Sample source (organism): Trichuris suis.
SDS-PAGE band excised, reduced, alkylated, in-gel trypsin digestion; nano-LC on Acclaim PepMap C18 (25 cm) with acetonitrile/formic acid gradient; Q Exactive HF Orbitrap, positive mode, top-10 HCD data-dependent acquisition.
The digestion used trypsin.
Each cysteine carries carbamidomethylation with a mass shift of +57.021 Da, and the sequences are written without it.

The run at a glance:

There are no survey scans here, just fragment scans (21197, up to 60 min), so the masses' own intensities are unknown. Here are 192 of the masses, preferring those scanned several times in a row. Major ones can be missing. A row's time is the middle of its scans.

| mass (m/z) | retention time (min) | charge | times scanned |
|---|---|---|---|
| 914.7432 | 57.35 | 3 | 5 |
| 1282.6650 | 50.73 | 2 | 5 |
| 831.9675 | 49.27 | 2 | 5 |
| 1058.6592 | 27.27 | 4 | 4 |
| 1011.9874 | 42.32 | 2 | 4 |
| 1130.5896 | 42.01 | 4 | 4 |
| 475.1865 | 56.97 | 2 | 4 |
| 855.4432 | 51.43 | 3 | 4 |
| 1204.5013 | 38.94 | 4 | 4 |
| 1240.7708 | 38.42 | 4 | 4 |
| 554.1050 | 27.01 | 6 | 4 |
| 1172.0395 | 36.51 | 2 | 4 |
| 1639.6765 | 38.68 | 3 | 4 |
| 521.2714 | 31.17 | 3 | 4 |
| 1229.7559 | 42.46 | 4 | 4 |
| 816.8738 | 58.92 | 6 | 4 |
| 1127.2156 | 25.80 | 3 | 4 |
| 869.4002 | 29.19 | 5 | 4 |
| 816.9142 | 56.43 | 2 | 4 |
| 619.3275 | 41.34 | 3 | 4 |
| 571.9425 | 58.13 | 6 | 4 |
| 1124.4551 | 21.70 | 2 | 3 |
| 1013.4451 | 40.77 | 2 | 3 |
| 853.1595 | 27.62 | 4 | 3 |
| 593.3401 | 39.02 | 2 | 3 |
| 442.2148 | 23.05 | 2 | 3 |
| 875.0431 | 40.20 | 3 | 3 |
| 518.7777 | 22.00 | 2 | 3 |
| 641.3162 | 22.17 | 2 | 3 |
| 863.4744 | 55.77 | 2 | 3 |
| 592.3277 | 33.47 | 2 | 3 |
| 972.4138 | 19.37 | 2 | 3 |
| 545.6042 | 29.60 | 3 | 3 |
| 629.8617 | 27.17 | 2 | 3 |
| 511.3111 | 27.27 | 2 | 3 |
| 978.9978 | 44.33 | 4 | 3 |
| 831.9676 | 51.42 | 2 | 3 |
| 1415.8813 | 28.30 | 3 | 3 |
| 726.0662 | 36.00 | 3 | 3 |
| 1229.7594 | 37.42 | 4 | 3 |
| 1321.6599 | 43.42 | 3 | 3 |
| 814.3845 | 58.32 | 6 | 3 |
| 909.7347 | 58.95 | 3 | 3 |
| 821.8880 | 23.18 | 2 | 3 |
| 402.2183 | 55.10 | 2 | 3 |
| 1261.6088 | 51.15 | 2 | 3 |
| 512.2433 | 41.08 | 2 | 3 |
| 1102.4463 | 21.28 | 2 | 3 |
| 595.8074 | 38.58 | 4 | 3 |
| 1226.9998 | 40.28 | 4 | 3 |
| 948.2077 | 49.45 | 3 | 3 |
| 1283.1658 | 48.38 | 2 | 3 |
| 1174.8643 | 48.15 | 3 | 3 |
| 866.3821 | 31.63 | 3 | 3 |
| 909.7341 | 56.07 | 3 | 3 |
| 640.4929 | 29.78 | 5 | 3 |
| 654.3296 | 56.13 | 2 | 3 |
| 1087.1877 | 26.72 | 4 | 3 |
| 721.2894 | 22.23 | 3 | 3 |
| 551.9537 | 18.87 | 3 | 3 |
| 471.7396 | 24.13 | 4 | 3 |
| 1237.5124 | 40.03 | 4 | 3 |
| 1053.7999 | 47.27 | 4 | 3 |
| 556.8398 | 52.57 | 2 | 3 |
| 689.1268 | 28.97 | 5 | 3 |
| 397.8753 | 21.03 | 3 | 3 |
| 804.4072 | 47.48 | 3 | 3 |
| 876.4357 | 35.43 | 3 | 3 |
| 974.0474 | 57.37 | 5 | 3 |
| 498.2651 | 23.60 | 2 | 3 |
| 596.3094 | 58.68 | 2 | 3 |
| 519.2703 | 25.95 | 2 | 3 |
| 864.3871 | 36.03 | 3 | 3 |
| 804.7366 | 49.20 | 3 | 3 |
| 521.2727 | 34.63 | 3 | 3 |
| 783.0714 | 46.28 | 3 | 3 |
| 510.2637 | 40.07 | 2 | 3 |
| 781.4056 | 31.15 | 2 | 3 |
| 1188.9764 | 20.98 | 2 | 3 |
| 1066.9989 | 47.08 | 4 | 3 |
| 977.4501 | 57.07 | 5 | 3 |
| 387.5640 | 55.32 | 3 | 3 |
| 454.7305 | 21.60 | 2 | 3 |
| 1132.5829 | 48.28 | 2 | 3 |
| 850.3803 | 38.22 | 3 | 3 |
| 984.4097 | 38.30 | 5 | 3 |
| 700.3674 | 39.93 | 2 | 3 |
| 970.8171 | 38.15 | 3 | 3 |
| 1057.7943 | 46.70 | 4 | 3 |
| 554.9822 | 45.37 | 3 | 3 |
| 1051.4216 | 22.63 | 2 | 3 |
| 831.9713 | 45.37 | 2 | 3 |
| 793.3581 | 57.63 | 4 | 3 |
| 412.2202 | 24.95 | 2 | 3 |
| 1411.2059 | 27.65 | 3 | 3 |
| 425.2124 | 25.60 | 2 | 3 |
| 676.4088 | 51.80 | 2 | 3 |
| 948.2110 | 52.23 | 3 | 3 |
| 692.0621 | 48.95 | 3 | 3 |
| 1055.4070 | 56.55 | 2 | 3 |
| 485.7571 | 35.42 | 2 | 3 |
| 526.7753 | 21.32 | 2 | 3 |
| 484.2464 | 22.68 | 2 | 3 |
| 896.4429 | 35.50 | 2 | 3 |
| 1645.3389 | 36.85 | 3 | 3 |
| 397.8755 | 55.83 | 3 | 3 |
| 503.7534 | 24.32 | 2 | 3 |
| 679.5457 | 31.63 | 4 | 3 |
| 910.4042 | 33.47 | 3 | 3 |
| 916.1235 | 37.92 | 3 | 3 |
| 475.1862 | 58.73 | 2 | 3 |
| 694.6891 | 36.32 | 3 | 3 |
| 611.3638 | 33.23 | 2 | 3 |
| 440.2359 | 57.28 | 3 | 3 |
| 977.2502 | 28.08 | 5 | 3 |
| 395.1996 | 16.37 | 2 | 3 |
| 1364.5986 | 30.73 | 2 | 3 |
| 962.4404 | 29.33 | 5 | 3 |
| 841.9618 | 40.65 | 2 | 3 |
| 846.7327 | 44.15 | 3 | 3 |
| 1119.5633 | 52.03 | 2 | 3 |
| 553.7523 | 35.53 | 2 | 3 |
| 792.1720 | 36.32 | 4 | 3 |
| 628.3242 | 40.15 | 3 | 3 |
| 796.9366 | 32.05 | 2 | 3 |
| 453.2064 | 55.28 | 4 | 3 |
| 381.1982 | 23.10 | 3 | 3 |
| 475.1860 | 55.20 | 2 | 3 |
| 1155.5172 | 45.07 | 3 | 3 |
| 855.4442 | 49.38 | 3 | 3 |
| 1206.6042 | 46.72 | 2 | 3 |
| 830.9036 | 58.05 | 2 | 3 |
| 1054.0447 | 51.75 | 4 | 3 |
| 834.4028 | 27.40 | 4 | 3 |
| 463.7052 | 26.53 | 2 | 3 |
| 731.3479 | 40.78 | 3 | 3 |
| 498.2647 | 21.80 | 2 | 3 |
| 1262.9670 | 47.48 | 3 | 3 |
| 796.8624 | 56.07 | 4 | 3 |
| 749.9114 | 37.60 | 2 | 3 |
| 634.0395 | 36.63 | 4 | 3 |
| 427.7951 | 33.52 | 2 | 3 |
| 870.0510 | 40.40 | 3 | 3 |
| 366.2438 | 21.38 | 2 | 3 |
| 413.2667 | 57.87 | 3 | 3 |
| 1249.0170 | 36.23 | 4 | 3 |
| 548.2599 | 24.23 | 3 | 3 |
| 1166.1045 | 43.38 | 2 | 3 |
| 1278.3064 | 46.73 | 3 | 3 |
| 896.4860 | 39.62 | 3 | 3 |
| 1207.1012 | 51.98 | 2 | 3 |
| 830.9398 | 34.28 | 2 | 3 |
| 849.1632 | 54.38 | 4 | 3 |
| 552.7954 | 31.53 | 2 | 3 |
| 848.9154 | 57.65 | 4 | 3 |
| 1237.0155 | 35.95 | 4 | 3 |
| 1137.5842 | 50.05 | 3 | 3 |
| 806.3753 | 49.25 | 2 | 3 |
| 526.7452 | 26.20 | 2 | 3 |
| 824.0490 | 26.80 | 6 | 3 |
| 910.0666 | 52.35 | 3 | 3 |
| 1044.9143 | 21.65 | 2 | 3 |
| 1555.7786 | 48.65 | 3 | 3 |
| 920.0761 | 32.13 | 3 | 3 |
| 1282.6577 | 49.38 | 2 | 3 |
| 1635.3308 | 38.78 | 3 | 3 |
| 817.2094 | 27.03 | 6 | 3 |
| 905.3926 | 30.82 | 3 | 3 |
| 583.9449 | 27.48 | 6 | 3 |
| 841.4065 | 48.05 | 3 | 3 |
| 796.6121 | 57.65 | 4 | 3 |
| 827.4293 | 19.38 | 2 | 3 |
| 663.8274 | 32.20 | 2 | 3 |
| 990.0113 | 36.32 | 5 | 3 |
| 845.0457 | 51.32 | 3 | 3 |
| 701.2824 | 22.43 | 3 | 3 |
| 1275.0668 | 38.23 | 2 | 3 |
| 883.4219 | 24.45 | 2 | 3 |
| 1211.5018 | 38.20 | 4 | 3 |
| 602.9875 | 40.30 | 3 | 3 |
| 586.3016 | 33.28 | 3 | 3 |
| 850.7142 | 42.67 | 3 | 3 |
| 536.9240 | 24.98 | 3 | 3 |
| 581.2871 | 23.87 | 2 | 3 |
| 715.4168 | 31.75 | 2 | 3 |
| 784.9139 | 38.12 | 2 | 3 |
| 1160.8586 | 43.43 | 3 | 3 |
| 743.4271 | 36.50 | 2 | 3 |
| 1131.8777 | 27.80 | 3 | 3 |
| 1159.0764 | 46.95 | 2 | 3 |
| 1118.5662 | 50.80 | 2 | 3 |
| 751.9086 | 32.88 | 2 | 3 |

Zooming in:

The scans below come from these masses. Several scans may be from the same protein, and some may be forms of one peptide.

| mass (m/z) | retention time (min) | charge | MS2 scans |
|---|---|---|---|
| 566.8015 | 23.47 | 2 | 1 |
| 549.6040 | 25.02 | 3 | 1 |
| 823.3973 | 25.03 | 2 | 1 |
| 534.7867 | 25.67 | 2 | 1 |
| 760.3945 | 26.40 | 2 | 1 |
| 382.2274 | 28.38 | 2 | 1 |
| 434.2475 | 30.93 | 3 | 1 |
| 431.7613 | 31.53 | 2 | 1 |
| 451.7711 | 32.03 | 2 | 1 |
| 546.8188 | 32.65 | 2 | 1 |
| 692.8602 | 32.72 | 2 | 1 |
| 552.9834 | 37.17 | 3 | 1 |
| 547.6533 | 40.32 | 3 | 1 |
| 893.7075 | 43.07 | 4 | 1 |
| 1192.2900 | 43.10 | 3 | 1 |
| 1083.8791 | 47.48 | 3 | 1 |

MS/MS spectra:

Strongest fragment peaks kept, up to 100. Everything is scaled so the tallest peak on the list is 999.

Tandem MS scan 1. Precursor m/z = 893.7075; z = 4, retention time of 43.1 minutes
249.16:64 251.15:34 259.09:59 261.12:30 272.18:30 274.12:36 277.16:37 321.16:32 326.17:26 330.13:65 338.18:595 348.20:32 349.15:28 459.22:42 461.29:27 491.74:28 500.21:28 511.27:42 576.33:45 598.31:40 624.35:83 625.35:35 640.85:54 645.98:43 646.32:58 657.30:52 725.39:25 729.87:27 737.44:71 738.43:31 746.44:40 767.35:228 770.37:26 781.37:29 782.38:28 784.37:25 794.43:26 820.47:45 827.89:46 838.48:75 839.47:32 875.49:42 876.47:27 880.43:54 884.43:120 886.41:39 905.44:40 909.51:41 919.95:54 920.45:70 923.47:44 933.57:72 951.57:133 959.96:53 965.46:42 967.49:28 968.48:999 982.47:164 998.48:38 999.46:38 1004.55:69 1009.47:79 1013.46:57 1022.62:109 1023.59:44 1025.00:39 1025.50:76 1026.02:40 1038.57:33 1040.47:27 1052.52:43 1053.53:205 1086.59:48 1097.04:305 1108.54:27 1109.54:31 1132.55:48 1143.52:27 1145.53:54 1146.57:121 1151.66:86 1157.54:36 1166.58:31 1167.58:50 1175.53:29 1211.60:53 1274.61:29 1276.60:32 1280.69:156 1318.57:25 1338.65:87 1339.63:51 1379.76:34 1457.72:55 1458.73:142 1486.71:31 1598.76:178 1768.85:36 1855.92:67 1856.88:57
Shortlist: {"IYPHIITIAEEVSGLPALCRPVEEGGLGFDYR": 0.90}
Fragment assignments:
a2	249.16
int HI	251.15
int EE	259.09
int YP	261.12
int LC	274.12
b2	277.16
y2-NH3	321.16
int PVE	326.17
int AEE	330.13
y2	338.18
int PHI	348.20
int PHII	461.29
b4	511.27
b10^2	576.33
b5	624.35
b11^2	640.85
y17^3	645.98
y17^3 M+1	646.32
y5	657.30
b6	737.44
b7-H2O	820.47
y14^2	827.89
b7	838.48
y8	884.43
y16^2	919.95
y16^2 M+1	920.45
b8-H2O	933.57
b8	951.57
y17-NH3^2	959.96
y17^2	968.48
y9	1013.46
b9	1022.62
y18^2	1025.00
y18^2 M+1	1025.50
y19^2	1053.53
y20^2	1097.04
y21^2	1146.57
b10	1151.66
b11	1280.69
y12	1338.65
b12	1379.76

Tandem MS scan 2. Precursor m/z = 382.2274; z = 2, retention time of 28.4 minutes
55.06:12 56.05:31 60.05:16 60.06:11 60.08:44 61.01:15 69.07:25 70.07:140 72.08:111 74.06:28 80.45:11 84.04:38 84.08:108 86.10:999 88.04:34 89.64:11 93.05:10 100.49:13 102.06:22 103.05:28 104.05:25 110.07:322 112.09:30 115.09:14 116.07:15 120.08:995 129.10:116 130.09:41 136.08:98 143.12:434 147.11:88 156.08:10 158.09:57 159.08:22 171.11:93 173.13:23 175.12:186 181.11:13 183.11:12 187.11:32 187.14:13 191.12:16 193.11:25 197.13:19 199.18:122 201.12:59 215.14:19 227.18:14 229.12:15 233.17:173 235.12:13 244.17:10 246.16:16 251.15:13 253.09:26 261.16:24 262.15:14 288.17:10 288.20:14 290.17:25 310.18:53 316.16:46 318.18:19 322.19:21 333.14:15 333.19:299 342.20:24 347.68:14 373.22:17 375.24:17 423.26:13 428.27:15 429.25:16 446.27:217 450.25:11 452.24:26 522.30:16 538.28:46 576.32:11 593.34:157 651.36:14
Shortlist: {"GLFISAR": 0.80, "none of these": 0.20}
Fragment assignments:
imm S	60.05
imm L/I	86.10
imm R-NH3	112.09
imm F	120.08
a2	143.12
y1-NH3	158.09
int SA	159.08
b2	171.11
int IS-CO	173.13
y1	175.12
int IS-H2O	183.11
int IS	201.12
int LF-CO	233.17
y2	246.16
int LF	261.16
y5-H2O^2	288.17
y3-NH3	316.16
b3	318.18
y3	333.19
prec-H2O^2	373.22
y4-H2O	428.27
y4-NH3	429.25
y4	446.27
y5-NH3	576.32
y5	593.34

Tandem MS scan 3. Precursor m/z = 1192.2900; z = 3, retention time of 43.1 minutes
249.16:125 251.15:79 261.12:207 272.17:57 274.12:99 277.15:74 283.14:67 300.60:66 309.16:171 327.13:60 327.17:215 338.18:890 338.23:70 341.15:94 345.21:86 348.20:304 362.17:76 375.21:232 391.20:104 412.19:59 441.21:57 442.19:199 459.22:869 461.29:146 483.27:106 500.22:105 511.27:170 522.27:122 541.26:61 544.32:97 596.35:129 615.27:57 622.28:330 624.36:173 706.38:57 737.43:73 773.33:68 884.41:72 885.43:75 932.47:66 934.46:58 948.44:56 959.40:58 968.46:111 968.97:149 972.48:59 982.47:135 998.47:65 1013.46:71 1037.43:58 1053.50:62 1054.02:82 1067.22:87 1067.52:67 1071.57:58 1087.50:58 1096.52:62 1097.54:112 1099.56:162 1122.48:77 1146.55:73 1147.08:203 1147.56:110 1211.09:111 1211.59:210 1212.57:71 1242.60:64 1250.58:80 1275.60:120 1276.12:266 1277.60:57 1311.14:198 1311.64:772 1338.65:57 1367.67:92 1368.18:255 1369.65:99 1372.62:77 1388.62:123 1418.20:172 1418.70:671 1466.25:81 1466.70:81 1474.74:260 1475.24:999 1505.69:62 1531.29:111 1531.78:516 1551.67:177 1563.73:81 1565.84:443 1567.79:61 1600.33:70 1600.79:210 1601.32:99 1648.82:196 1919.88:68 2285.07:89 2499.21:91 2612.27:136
Shortlist: {"IYPHIITIAEEVSGLPALCRPVEEGGLGFDYR selected as M+3": 0.90}
Fragment assignments:
a2	249.16
b2	277.15
y2	338.18
b4	511.27
a5	596.35
b5	624.36
b6	737.43
y8	884.41
y17^2	968.46
y17^2 M+1	968.97
y9	1013.46
y21^2	1146.55
y22^2	1211.09
y22^2 M+1	1211.59
y23^2	1275.60
y24^2	1311.14
y24^2 M+1	1311.64
y12	1338.65
y25^2	1367.67
y25^2 M+1	1368.18
y26^2	1418.20
y26^2 M+1	1418.70
y27-NH3^2	1466.25
y27^2	1474.74
y27^2 M+1	1475.24
y28^2	1531.29

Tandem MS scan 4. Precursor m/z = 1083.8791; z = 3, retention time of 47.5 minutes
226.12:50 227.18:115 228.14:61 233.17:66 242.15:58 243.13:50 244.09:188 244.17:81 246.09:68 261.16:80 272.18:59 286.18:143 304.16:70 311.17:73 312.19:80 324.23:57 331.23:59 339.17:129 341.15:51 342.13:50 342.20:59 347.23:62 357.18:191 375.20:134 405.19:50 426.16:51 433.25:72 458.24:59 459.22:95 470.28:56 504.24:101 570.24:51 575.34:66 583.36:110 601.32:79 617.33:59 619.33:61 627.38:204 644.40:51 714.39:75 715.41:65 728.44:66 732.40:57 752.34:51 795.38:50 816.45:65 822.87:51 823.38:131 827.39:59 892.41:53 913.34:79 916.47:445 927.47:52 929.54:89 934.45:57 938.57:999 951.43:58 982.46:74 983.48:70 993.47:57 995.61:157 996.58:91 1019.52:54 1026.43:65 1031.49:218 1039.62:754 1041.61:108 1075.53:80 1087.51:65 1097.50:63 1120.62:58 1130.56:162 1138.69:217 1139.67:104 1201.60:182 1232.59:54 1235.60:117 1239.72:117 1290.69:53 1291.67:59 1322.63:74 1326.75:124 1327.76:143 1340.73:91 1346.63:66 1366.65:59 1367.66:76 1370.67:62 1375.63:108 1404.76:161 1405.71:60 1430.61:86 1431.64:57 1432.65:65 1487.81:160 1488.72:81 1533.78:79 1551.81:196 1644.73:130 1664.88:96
Shortlist: {"TIAFWLMDKEMYDFMSTVTPLTPIIER selected as M+1": 0.99}
Fragment assignments:
b3	286.18
y2	304.16
int TPL	312.19
int PII	324.23
int AFW	405.19
int YDF	426.16
b4	433.25
b5-H2O	601.32
b5	619.33
y5	627.38
b6-H2O	714.39
y6	728.44
b6	732.40
b13^2	822.87
b13^2 M+1	823.38
y8	938.57
y9	1039.62
y10	1138.69
b10	1235.60
y11	1239.72
y12	1326.75
b11	1366.65
b11 M+1	1367.66
b13	1644.73

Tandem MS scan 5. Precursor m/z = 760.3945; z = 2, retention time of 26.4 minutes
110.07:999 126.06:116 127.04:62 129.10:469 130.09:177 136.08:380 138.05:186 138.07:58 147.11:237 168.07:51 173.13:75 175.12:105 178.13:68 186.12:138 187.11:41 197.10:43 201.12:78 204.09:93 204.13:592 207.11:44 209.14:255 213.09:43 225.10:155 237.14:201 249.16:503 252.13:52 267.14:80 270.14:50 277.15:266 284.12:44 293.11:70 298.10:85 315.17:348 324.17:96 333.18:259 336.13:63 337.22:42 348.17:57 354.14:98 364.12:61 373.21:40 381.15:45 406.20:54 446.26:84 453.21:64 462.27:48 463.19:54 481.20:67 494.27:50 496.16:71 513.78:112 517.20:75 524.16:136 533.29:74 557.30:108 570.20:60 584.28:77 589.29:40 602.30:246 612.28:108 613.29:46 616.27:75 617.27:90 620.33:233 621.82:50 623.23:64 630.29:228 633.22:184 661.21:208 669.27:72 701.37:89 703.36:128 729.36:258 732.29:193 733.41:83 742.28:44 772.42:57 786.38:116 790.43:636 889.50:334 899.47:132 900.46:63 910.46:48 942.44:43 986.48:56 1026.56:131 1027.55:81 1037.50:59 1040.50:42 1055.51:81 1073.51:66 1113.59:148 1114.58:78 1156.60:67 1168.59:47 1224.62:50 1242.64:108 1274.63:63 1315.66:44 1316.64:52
Shortlist: {"IYESHVGISSIEGK selected as M+1": 0.99}
Fragment assignments:
imm H	110.07
y1-H2O	129.10
y1-NH3	130.09
imm Y	136.08
y1	147.11
int IS-CO	173.13
y2-H2O	186.12
y2-NH3	187.11
int SH-CO	197.10
int IS	201.12
y2	204.13
int HV-CO	209.14
int SH	225.10
int HV	237.14
a2	249.16
b2	277.15
int YE	293.11
y3-H2O	315.17
int SHV	324.17
y3	333.18
int ESH-H2O	336.13
int ESH	354.14
b3	406.20
y4	446.26
int ESHV	453.21
y10^2	513.78
int YESH	517.20
y5	533.29
y11^2	557.30
a5	602.30
b5-H2O	612.28
y6	620.33
y12^2	621.82
b5	630.29
a6	701.37
y13^2	703.36
b6	729.36
y7	733.41
y8-H2O	772.42
b7	786.38
y8	790.43
y9	889.50
b8	899.47
b9	986.48
y10	1026.56
b10-H2O	1055.51
b10	1073.51
y11	1113.59
b11-H2O	1168.59
y12-H2O	1224.62
y12	1242.64
b12	1315.66

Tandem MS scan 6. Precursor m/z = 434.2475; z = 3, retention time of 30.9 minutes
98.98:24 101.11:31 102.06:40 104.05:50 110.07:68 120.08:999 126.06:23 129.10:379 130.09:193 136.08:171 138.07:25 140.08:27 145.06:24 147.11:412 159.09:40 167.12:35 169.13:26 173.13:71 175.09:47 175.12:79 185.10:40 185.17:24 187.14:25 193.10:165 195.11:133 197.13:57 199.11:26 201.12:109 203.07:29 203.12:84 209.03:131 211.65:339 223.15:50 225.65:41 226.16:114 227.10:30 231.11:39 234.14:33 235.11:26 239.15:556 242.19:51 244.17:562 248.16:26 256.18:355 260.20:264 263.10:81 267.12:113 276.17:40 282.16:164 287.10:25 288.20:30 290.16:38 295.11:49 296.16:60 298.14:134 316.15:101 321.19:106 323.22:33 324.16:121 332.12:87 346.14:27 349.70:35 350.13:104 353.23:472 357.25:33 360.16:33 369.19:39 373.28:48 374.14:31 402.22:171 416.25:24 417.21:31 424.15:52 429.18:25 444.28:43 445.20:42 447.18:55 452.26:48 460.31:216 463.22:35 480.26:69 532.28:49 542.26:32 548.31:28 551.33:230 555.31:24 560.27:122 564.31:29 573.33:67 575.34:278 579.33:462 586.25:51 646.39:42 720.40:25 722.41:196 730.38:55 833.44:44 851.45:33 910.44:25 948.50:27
Shortlist: {"VRPPEFDSLLK": 0.99}
Fragment assignments:
imm K	101.11
imm E	102.06
b2-NH3^2	120.08
y1-H2O	129.10
y1-NH3	130.09
y1	147.11
int PP-CO	167.12
int SL-CO	173.13
y3^2	187.14
int PP	195.11
int PE-CO	199.11
int SL	201.12
int DS	203.07
b4^2	225.65
int PE	227.10
int FD-CO	235.11
b2-NH3	239.15
y2-H2O	242.19
b2	256.18
y2	260.20
int FD	263.10
b5^2	290.16
int DSL-H2O	298.14
int DSL	316.15
int PPE	324.16
int FDS-H2O	332.12
int FDS	350.13
b3	353.23
y3	373.28
y4	460.31
int FDSL	463.22
int RPPE	480.26
a5	551.33
y5	575.34
b5	579.33
int PPEFD	586.25
y6	722.41
y7-H2O	833.44
y7	851.45
b8-H2O	910.44
y8	948.50

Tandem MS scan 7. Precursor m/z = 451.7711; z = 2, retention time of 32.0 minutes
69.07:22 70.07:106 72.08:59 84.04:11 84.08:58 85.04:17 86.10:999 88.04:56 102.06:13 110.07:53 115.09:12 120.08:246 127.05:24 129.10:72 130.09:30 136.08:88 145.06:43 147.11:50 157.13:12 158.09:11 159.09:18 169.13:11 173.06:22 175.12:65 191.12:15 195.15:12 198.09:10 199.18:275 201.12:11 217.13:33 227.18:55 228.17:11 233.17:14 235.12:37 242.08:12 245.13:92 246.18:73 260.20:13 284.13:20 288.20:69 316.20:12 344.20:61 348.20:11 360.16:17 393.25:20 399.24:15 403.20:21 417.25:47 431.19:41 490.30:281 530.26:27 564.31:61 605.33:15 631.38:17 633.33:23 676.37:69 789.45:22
Shortlist: {"LLADPFVK": 0.99}
Fragment assignments:
imm P	70.07
imm V	72.08
imm K-NH3	84.08
imm L/I	86.10
imm D	88.04
imm F	120.08
y1-H2O	129.10
y1-NH3	130.09
y1	147.11
a2	199.18
int PF-CO	217.13
b2	227.18
int PF	245.13
y2	246.18
int ADP	284.13
int PFV	344.20
int DPF	360.16
y3	393.25
int ADPF	431.19
y4	490.30
y5	605.33
y6	676.37
y7	789.45

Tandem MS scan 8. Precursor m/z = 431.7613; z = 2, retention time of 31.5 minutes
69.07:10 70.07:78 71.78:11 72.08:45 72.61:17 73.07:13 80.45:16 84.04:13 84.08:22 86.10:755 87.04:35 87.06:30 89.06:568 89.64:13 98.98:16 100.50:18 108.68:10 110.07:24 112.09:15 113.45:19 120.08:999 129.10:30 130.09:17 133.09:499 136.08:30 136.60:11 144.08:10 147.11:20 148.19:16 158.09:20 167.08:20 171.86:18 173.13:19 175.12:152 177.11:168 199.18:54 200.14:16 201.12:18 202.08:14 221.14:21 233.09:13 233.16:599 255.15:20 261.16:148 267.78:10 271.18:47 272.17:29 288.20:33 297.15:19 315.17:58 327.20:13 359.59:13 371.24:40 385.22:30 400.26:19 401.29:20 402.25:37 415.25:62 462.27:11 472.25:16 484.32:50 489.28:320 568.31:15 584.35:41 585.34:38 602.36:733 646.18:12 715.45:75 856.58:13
Shortlist: {"FLLSNLR": 0.99}
Fragment assignments:
imm L/I	86.10
imm N	87.06
imm R-NH3	112.09
imm F	120.08
y1-NH3	158.09
int LS-CO	173.13
y1	175.12
int LS	201.12
int SN	202.08
a2	233.16
b2	261.16
y2-NH3	271.18
y2	288.20
int LSN-H2O	297.15
int LSN	315.17
y3-NH3	385.22
y3	402.25
y4-NH3	472.25
y4	489.28
y5-H2O	584.35
y5-NH3	585.34
y5	602.36
y6	715.45

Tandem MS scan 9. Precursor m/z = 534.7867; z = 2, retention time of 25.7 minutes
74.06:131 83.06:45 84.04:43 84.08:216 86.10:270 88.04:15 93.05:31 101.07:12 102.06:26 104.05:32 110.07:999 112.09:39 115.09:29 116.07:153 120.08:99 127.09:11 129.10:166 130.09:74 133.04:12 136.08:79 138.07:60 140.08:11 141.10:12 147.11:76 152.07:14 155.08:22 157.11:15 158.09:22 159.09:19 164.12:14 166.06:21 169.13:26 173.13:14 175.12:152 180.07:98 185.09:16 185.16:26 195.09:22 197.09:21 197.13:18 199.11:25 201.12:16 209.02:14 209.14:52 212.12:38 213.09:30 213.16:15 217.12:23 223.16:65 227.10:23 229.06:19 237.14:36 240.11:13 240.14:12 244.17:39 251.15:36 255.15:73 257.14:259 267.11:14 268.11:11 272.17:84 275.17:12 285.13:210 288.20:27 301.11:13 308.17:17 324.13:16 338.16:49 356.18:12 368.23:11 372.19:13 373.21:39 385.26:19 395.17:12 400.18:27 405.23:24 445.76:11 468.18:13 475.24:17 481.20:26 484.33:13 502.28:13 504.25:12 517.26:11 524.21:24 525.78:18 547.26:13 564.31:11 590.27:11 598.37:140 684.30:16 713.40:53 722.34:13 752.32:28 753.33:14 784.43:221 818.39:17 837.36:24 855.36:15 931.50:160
Shortlist: {"HFADNVIPR": 0.90}
Fragment assignments:
imm L/I	86.10
imm D	88.04
imm H	110.07
imm R-NH3	112.09
imm F	120.08
y1-H2O	157.11
y1-NH3	158.09
y1	175.12
int VI-CO	185.16
int VI	213.16
y2-NH3	255.15
a2	257.14
y2	272.17
b2	285.13
int ADN	301.11
b3-H2O	338.16
b3	356.18
y3-NH3	368.23
y3	385.26
int ADNV	400.18
y4	484.33
prec-H2O^2	525.78
y5	598.37
y6	713.40
y7	784.43
y8	931.50

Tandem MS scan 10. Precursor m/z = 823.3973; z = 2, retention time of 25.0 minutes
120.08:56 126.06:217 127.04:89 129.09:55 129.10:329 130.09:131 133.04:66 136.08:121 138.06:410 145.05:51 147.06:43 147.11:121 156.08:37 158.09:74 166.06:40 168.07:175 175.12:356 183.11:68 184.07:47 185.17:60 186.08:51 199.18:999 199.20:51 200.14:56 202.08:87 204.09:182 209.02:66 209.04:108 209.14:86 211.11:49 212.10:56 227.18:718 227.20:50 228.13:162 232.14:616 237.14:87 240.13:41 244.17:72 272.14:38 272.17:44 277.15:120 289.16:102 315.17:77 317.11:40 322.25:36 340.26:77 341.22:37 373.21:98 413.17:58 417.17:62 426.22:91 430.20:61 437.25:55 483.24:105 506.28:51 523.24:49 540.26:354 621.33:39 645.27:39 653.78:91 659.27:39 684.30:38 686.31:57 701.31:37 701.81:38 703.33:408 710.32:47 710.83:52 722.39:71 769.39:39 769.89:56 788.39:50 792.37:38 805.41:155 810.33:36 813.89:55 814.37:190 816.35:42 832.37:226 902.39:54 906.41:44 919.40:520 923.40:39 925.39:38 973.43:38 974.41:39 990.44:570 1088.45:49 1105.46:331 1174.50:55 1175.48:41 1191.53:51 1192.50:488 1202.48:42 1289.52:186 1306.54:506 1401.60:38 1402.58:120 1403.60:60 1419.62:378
Shortlist: {"LILNSDASEYGGHNR": 0.99}
Fragment assignments:
imm Y	136.08
y1-NH3	158.09
y1	175.12
int NS-H2O	184.07
a2	199.18
int LN-CO	200.14
int NS	202.08
b2	227.18
int LN	228.13
y2-NH3	272.14
y2	289.16
int LNS	315.17
int NSD	317.11
b3-H2O	322.25
b3	340.26
int ILN	341.22
y3	426.22
y4	483.24
y5-NH3	523.24
y5	540.26
y12-NH3^2	645.27
y12^2	653.78
y6-NH3	686.31
y13-H2O^2	701.31
y13-NH3^2	701.81
y6	703.33
y13^2	710.32
y7	832.37
y8-NH3	902.39
y8	919.40
y9	990.44
y10-NH3	1088.45
y10	1105.46
y11-H2O	1174.50
y11-NH3	1175.48
y11	1192.50
y12-NH3	1289.52
y12	1306.54
y13	1419.62

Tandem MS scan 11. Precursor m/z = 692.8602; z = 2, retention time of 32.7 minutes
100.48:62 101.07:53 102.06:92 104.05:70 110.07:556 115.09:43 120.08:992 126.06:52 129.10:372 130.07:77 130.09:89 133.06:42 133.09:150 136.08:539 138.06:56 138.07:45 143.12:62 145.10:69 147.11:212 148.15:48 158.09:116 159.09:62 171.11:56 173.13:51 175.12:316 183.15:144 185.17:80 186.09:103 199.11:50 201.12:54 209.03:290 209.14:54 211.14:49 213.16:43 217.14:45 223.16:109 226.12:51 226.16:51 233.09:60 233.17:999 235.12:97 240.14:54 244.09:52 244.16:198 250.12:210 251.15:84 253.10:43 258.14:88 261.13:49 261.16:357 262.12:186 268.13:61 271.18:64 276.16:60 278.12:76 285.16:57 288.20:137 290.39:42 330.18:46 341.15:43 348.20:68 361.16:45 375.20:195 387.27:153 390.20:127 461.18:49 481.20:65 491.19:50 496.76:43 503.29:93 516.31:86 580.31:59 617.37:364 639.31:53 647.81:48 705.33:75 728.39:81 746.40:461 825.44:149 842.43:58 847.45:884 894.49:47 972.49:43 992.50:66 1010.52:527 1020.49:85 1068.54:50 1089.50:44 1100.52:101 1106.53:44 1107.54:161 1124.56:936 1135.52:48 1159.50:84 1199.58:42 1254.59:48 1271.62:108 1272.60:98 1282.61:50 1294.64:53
Shortlist: {"LFNYTETEVLR": 0.99}
Fragment assignments:
imm E	102.06
imm F	120.08
imm Y	136.08
y1-NH3	158.09
y1	175.12
int VL-CO	185.17
int VL	213.16
a2	233.17
int NY-CO	250.12
b2	261.16
int FN	262.12
y2-NH3	271.18
int NY	278.12
y2	288.20
b3	375.20
y3	387.27
y8-H2O^2	496.76
y4	516.31
y5	617.37
b5	639.31
y6-H2O	728.39
y6	746.40
y7	847.45
y8	1010.52
y9-NH3	1107.54
y9	1124.56
y10	1271.62

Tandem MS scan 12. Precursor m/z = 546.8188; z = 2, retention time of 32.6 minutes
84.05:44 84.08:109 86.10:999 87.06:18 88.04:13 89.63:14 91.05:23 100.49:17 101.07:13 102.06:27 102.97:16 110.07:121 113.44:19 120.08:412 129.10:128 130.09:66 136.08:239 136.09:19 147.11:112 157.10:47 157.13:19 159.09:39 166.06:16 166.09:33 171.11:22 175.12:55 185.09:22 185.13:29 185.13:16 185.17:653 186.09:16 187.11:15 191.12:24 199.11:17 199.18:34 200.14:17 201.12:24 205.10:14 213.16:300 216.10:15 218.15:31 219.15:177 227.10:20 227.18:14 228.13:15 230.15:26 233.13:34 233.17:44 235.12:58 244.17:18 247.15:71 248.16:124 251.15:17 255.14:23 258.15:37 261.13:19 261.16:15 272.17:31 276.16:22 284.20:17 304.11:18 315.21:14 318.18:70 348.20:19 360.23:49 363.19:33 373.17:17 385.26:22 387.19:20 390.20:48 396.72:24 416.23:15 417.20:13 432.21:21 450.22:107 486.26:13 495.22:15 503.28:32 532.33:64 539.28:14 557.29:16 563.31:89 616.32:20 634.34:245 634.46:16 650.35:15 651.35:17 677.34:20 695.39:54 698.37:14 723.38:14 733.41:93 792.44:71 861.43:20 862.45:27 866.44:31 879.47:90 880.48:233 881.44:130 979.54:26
Shortlist: {"LVFVALSDTK": 0.99}
Fragment assignments:
imm K-NH3	84.08
imm L/I	86.10
imm D	88.04
imm F	120.08
y1-H2O	129.10
y1-NH3	130.09
y1	147.11
int AL-CO	157.13
int VA	171.11
int AL	185.13
a2	185.17
int LS	201.12
b2	213.16
int VF-CO	219.15
y2-H2O	230.15
int VF	247.15
y2	248.16
int VAL	284.20
int SDT	304.11
int FVA	318.18
b3	360.23
y3	363.19
int LSDT	417.20
y4-H2O	432.21
y4	450.22
y5	563.31
y6-H2O	616.32
y6	634.34
y7	733.41
y8	880.48
y9	979.54

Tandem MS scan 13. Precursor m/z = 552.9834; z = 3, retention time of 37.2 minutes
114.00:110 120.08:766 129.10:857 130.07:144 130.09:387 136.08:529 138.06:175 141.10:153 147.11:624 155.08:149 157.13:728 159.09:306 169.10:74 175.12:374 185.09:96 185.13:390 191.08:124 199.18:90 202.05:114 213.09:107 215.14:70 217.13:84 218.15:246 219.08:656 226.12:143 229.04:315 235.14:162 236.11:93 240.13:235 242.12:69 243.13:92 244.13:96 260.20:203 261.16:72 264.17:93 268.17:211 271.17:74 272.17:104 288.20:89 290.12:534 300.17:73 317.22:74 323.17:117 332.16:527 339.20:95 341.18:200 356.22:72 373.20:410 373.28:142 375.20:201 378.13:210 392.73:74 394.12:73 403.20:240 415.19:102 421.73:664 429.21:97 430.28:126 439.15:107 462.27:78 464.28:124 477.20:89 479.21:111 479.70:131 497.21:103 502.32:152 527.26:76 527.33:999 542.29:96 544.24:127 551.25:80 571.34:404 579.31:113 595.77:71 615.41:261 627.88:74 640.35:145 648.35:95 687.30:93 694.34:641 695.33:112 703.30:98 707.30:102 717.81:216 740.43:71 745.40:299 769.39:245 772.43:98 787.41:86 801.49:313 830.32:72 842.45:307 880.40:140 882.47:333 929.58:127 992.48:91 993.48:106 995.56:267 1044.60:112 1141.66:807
Shortlist: {"LAM[Oxidation]AIPDKWIELLK": 0.99}
Fragment assignments:
y1-H2O	129.10
y1-NH3	130.09
y1	147.11
a2	157.13
imm W	159.09
b2	185.13
y2	260.20
b3-CH4SO	268.17
int AM[Oxidation]A	290.12
b3	332.16
b4-CH4SO	339.20
int PDK	341.18
int IEL	356.22
y3	373.28
a4	375.20
y6-NH3^2	392.73
b4	403.20
int WIE	429.21
y4	502.32
y9^2	571.34
y5	615.41
y10^2	627.88
int PDKWI	640.35
y13-CH4SO^2	740.43
int PDKWIE	769.39
y13^2	772.43
y6	801.49
y7	929.58
y8	1044.60
y9	1141.66

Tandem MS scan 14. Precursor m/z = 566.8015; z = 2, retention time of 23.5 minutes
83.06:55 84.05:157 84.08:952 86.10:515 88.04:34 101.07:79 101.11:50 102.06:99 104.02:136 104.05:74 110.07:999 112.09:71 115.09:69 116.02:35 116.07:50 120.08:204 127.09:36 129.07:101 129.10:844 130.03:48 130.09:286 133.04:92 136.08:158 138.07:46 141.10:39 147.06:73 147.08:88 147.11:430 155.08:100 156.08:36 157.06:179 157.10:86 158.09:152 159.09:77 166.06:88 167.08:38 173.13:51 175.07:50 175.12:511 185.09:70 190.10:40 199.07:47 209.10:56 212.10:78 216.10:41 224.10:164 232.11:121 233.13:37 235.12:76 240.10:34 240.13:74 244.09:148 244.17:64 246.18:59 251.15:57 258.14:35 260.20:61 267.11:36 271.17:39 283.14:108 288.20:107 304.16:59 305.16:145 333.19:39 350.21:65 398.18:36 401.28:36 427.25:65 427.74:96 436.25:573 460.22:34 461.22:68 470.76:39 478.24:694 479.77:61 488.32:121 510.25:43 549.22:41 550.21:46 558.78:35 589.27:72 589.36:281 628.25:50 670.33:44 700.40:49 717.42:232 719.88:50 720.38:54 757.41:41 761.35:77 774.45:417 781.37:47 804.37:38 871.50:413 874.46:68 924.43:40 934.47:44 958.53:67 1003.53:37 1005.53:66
Shortlist: {"SSSPGQTSILR": 0.99}
Fragment assignments:
imm Q-NH3	84.05
imm L/I	86.10
imm Q	101.07
imm R-NH3	112.09
a2	147.08
b2-H2O	157.06
y1-NH3	158.09
b2	175.07
y1	175.12
b3-H2O	244.09
y2-NH3	271.17
int PGQ	283.14
y2	288.20
y6-H2O^2	350.21
y3	401.28
y8-H2O^2	427.25
y8-NH3^2	427.74
y8^2	436.25
y9-H2O^2	470.76
y9^2	479.77
y4	488.32
y5	589.36
b7-NH3	628.25
y6-NH3	700.40
y6	717.42
y7	774.45
y8	871.50
y9	958.53

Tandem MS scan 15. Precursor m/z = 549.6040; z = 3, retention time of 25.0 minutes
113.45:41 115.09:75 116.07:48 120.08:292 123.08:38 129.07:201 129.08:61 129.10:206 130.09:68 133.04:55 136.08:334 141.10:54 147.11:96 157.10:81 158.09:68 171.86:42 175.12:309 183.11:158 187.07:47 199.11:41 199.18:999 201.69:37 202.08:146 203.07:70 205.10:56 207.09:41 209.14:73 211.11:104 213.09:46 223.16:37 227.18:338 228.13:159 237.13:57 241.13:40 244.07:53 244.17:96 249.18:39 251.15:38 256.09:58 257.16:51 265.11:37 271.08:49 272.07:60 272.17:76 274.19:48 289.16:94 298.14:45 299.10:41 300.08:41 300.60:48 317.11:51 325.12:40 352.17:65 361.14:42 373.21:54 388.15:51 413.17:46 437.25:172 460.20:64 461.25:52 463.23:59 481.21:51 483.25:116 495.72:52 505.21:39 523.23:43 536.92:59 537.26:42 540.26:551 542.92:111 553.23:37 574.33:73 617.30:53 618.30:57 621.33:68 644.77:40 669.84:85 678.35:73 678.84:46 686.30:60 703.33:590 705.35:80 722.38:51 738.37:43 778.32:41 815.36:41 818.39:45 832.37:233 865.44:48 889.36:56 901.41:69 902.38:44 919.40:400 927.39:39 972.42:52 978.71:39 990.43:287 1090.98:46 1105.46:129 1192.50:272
Shortlist: {"LILNSDASEYGGHNR selected as M+1": 0.99}
Fragment assignments:
imm Y	136.08
y1-NH3	158.09
y1	175.12
int DA	187.07
a2	199.18
int NS	202.08
int SD	203.07
y3-NH3^2	205.10
b2	227.18
int LN	228.13
y2	289.16
int NSD-H2O	299.10
int NSD	317.11
y6^2	352.17
int SDAS	361.14
int NSDA	388.15
y8^2	460.20
y4	483.25
y9^2	495.72
y5-NH3	523.23
y5	540.26
y10^2	553.23
y12-H2O^2	644.77
y6-NH3	686.30
y6	703.33
y7	832.37
y8-NH3	902.38
y8	919.40
y9-H2O	972.42
y9	990.43
y10	1105.46
y11	1192.50

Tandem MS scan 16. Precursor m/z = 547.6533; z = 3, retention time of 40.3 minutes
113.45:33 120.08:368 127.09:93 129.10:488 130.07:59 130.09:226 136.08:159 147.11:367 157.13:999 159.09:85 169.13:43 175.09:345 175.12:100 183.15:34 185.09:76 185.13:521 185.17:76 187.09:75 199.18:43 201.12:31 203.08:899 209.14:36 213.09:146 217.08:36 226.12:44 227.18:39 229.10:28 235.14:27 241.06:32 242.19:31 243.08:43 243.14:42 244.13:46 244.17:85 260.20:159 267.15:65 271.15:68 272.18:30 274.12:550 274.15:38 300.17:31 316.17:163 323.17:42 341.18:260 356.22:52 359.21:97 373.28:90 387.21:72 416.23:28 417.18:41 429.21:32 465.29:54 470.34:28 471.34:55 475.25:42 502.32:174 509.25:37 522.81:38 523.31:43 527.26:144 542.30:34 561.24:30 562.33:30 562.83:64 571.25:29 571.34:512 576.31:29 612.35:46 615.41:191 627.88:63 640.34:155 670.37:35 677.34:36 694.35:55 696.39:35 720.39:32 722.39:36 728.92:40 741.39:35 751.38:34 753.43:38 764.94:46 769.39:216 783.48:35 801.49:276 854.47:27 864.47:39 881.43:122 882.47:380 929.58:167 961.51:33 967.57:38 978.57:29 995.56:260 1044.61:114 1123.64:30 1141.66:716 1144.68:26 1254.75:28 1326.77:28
Against scan 13, this peptide measures about 15.99 Da lighter. Recurring here: scan 13's y4, y5, y6, y7, y8, y9, y9^2 and y10^2. Shifted by that mass: that scan's b3 to 316.17, b4 to 387.21.
Shortlist: {"LAMAIPDKWIELLK": 0.99}
Fragment assignments:
y1-H2O	129.10
y1-NH3	130.09
y1	147.11
a2	157.13
imm W	159.09
int AM-CO	175.09
int PD-CO	185.09
b2	185.13
int LL-CO	199.18
int AM	203.08
int PD	213.09
int LL	227.18
y2-H2O	242.19
int IE	243.14
int DK	244.13
y2	260.20
int WI-CO	272.18
int AMA	274.12
int WI	300.17
b3	316.17
int PDK	341.18
int IEL	356.22
a4	359.21
y3	373.28
b4	387.21
int WIE	429.21
y7^2	465.29
y4	502.32
y8^2	522.81
y8^2 M+1	523.31
int PDKW	527.26
int WIEL	542.30
y9-H2O^2	562.33
y9^2	571.34
y5	615.41
y10^2	627.88
int PDKWI	640.34
y12^2	728.92
int PDKWIE	769.39
y6-H2O	783.48
y6	801.49
y7	929.58
y8	1044.61
y9	1141.66
y10	1254.75

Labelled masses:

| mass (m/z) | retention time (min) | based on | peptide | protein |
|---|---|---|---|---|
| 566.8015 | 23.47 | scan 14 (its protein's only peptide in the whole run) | SSSPGQTSILR | Thrombospondin type 1 domain protein (A0A085NL55) (rests on one peptide) |
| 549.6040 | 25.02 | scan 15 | LILNSDASEYGGHNR selected as M+1 | 1,4-alpha-glucan branching enzyme (A0A085N793) |
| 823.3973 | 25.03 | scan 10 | LILNSDASEYGGHNR | 1,4-alpha-glucan branching enzyme (A0A085N793) |
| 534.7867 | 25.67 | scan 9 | HFADNVIPR | 1,4-alpha-glucan branching enzyme (A0A085N793) |
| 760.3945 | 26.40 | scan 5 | IYESHVGISSIEGK selected as M+1 | 1,4-alpha-glucan branching enzyme (A0A085N793) |
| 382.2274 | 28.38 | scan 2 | GLFISAR (uncertain) | Uncharacterized protein (A0A085LWW6), if the peptide is right |
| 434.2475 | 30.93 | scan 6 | VRPPEFDSLLK | 1,4-alpha-glucan branching enzyme (A0A085N793) |
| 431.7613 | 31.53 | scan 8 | FLLSNLR | 1,4-alpha-glucan branching enzyme (A0A085N793) |
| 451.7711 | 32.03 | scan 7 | LLADPFVK | Uncharacterized protein (A0A085LWW6) |
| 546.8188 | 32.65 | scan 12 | LVFVALSDTK | Uncharacterized protein (A0A085LWW6) |
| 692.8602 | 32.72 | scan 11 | LFNYTETEVLR | 1,4-alpha-glucan branching enzyme (A0A085N793) |
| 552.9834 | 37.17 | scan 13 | LAM[Oxidation]AIPDKWIELLK | 1,4-alpha-glucan branching enzyme (A0A085N793) |
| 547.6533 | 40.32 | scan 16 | LAMAIPDKWIELLK | 1,4-alpha-glucan branching enzyme (A0A085N793) |
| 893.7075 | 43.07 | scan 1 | IYPHIITIAEEVSGLPALCRPVEEGGLGFDYR | 1,4-alpha-glucan branching enzyme (A0A085N793) |
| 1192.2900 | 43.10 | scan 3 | IYPHIITIAEEVSGLPALCRPVEEGGLGFDYR selected as M+3 | 1,4-alpha-glucan branching enzyme (A0A085N793) |
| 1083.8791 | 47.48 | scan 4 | TIAFWLMDKEMYDFMSTVTPLTPIIER selected as M+1 | 1,4-alpha-glucan branching enzyme (A0A085N793) |

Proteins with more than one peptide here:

- Scans 1, 3, 4, 5, 6, 8, 9, 10, 11, 13, 15 and 16: 9 peptides of 1,4-alpha-glucan branching enzyme (M514_08215, A0A085N793). These scans cover residues 9-19, 181-194, 200-208, 308-325, 385-430, 471-497 and 630-644 of its 871 residues.
- Scans 7 and 12: 2 peptides of Uncharacterized protein (M513_09647, A0A085LWW6). These scans cover residues 512-521 and 576-583 of its 2253 residues. Scan 2 may belong here too.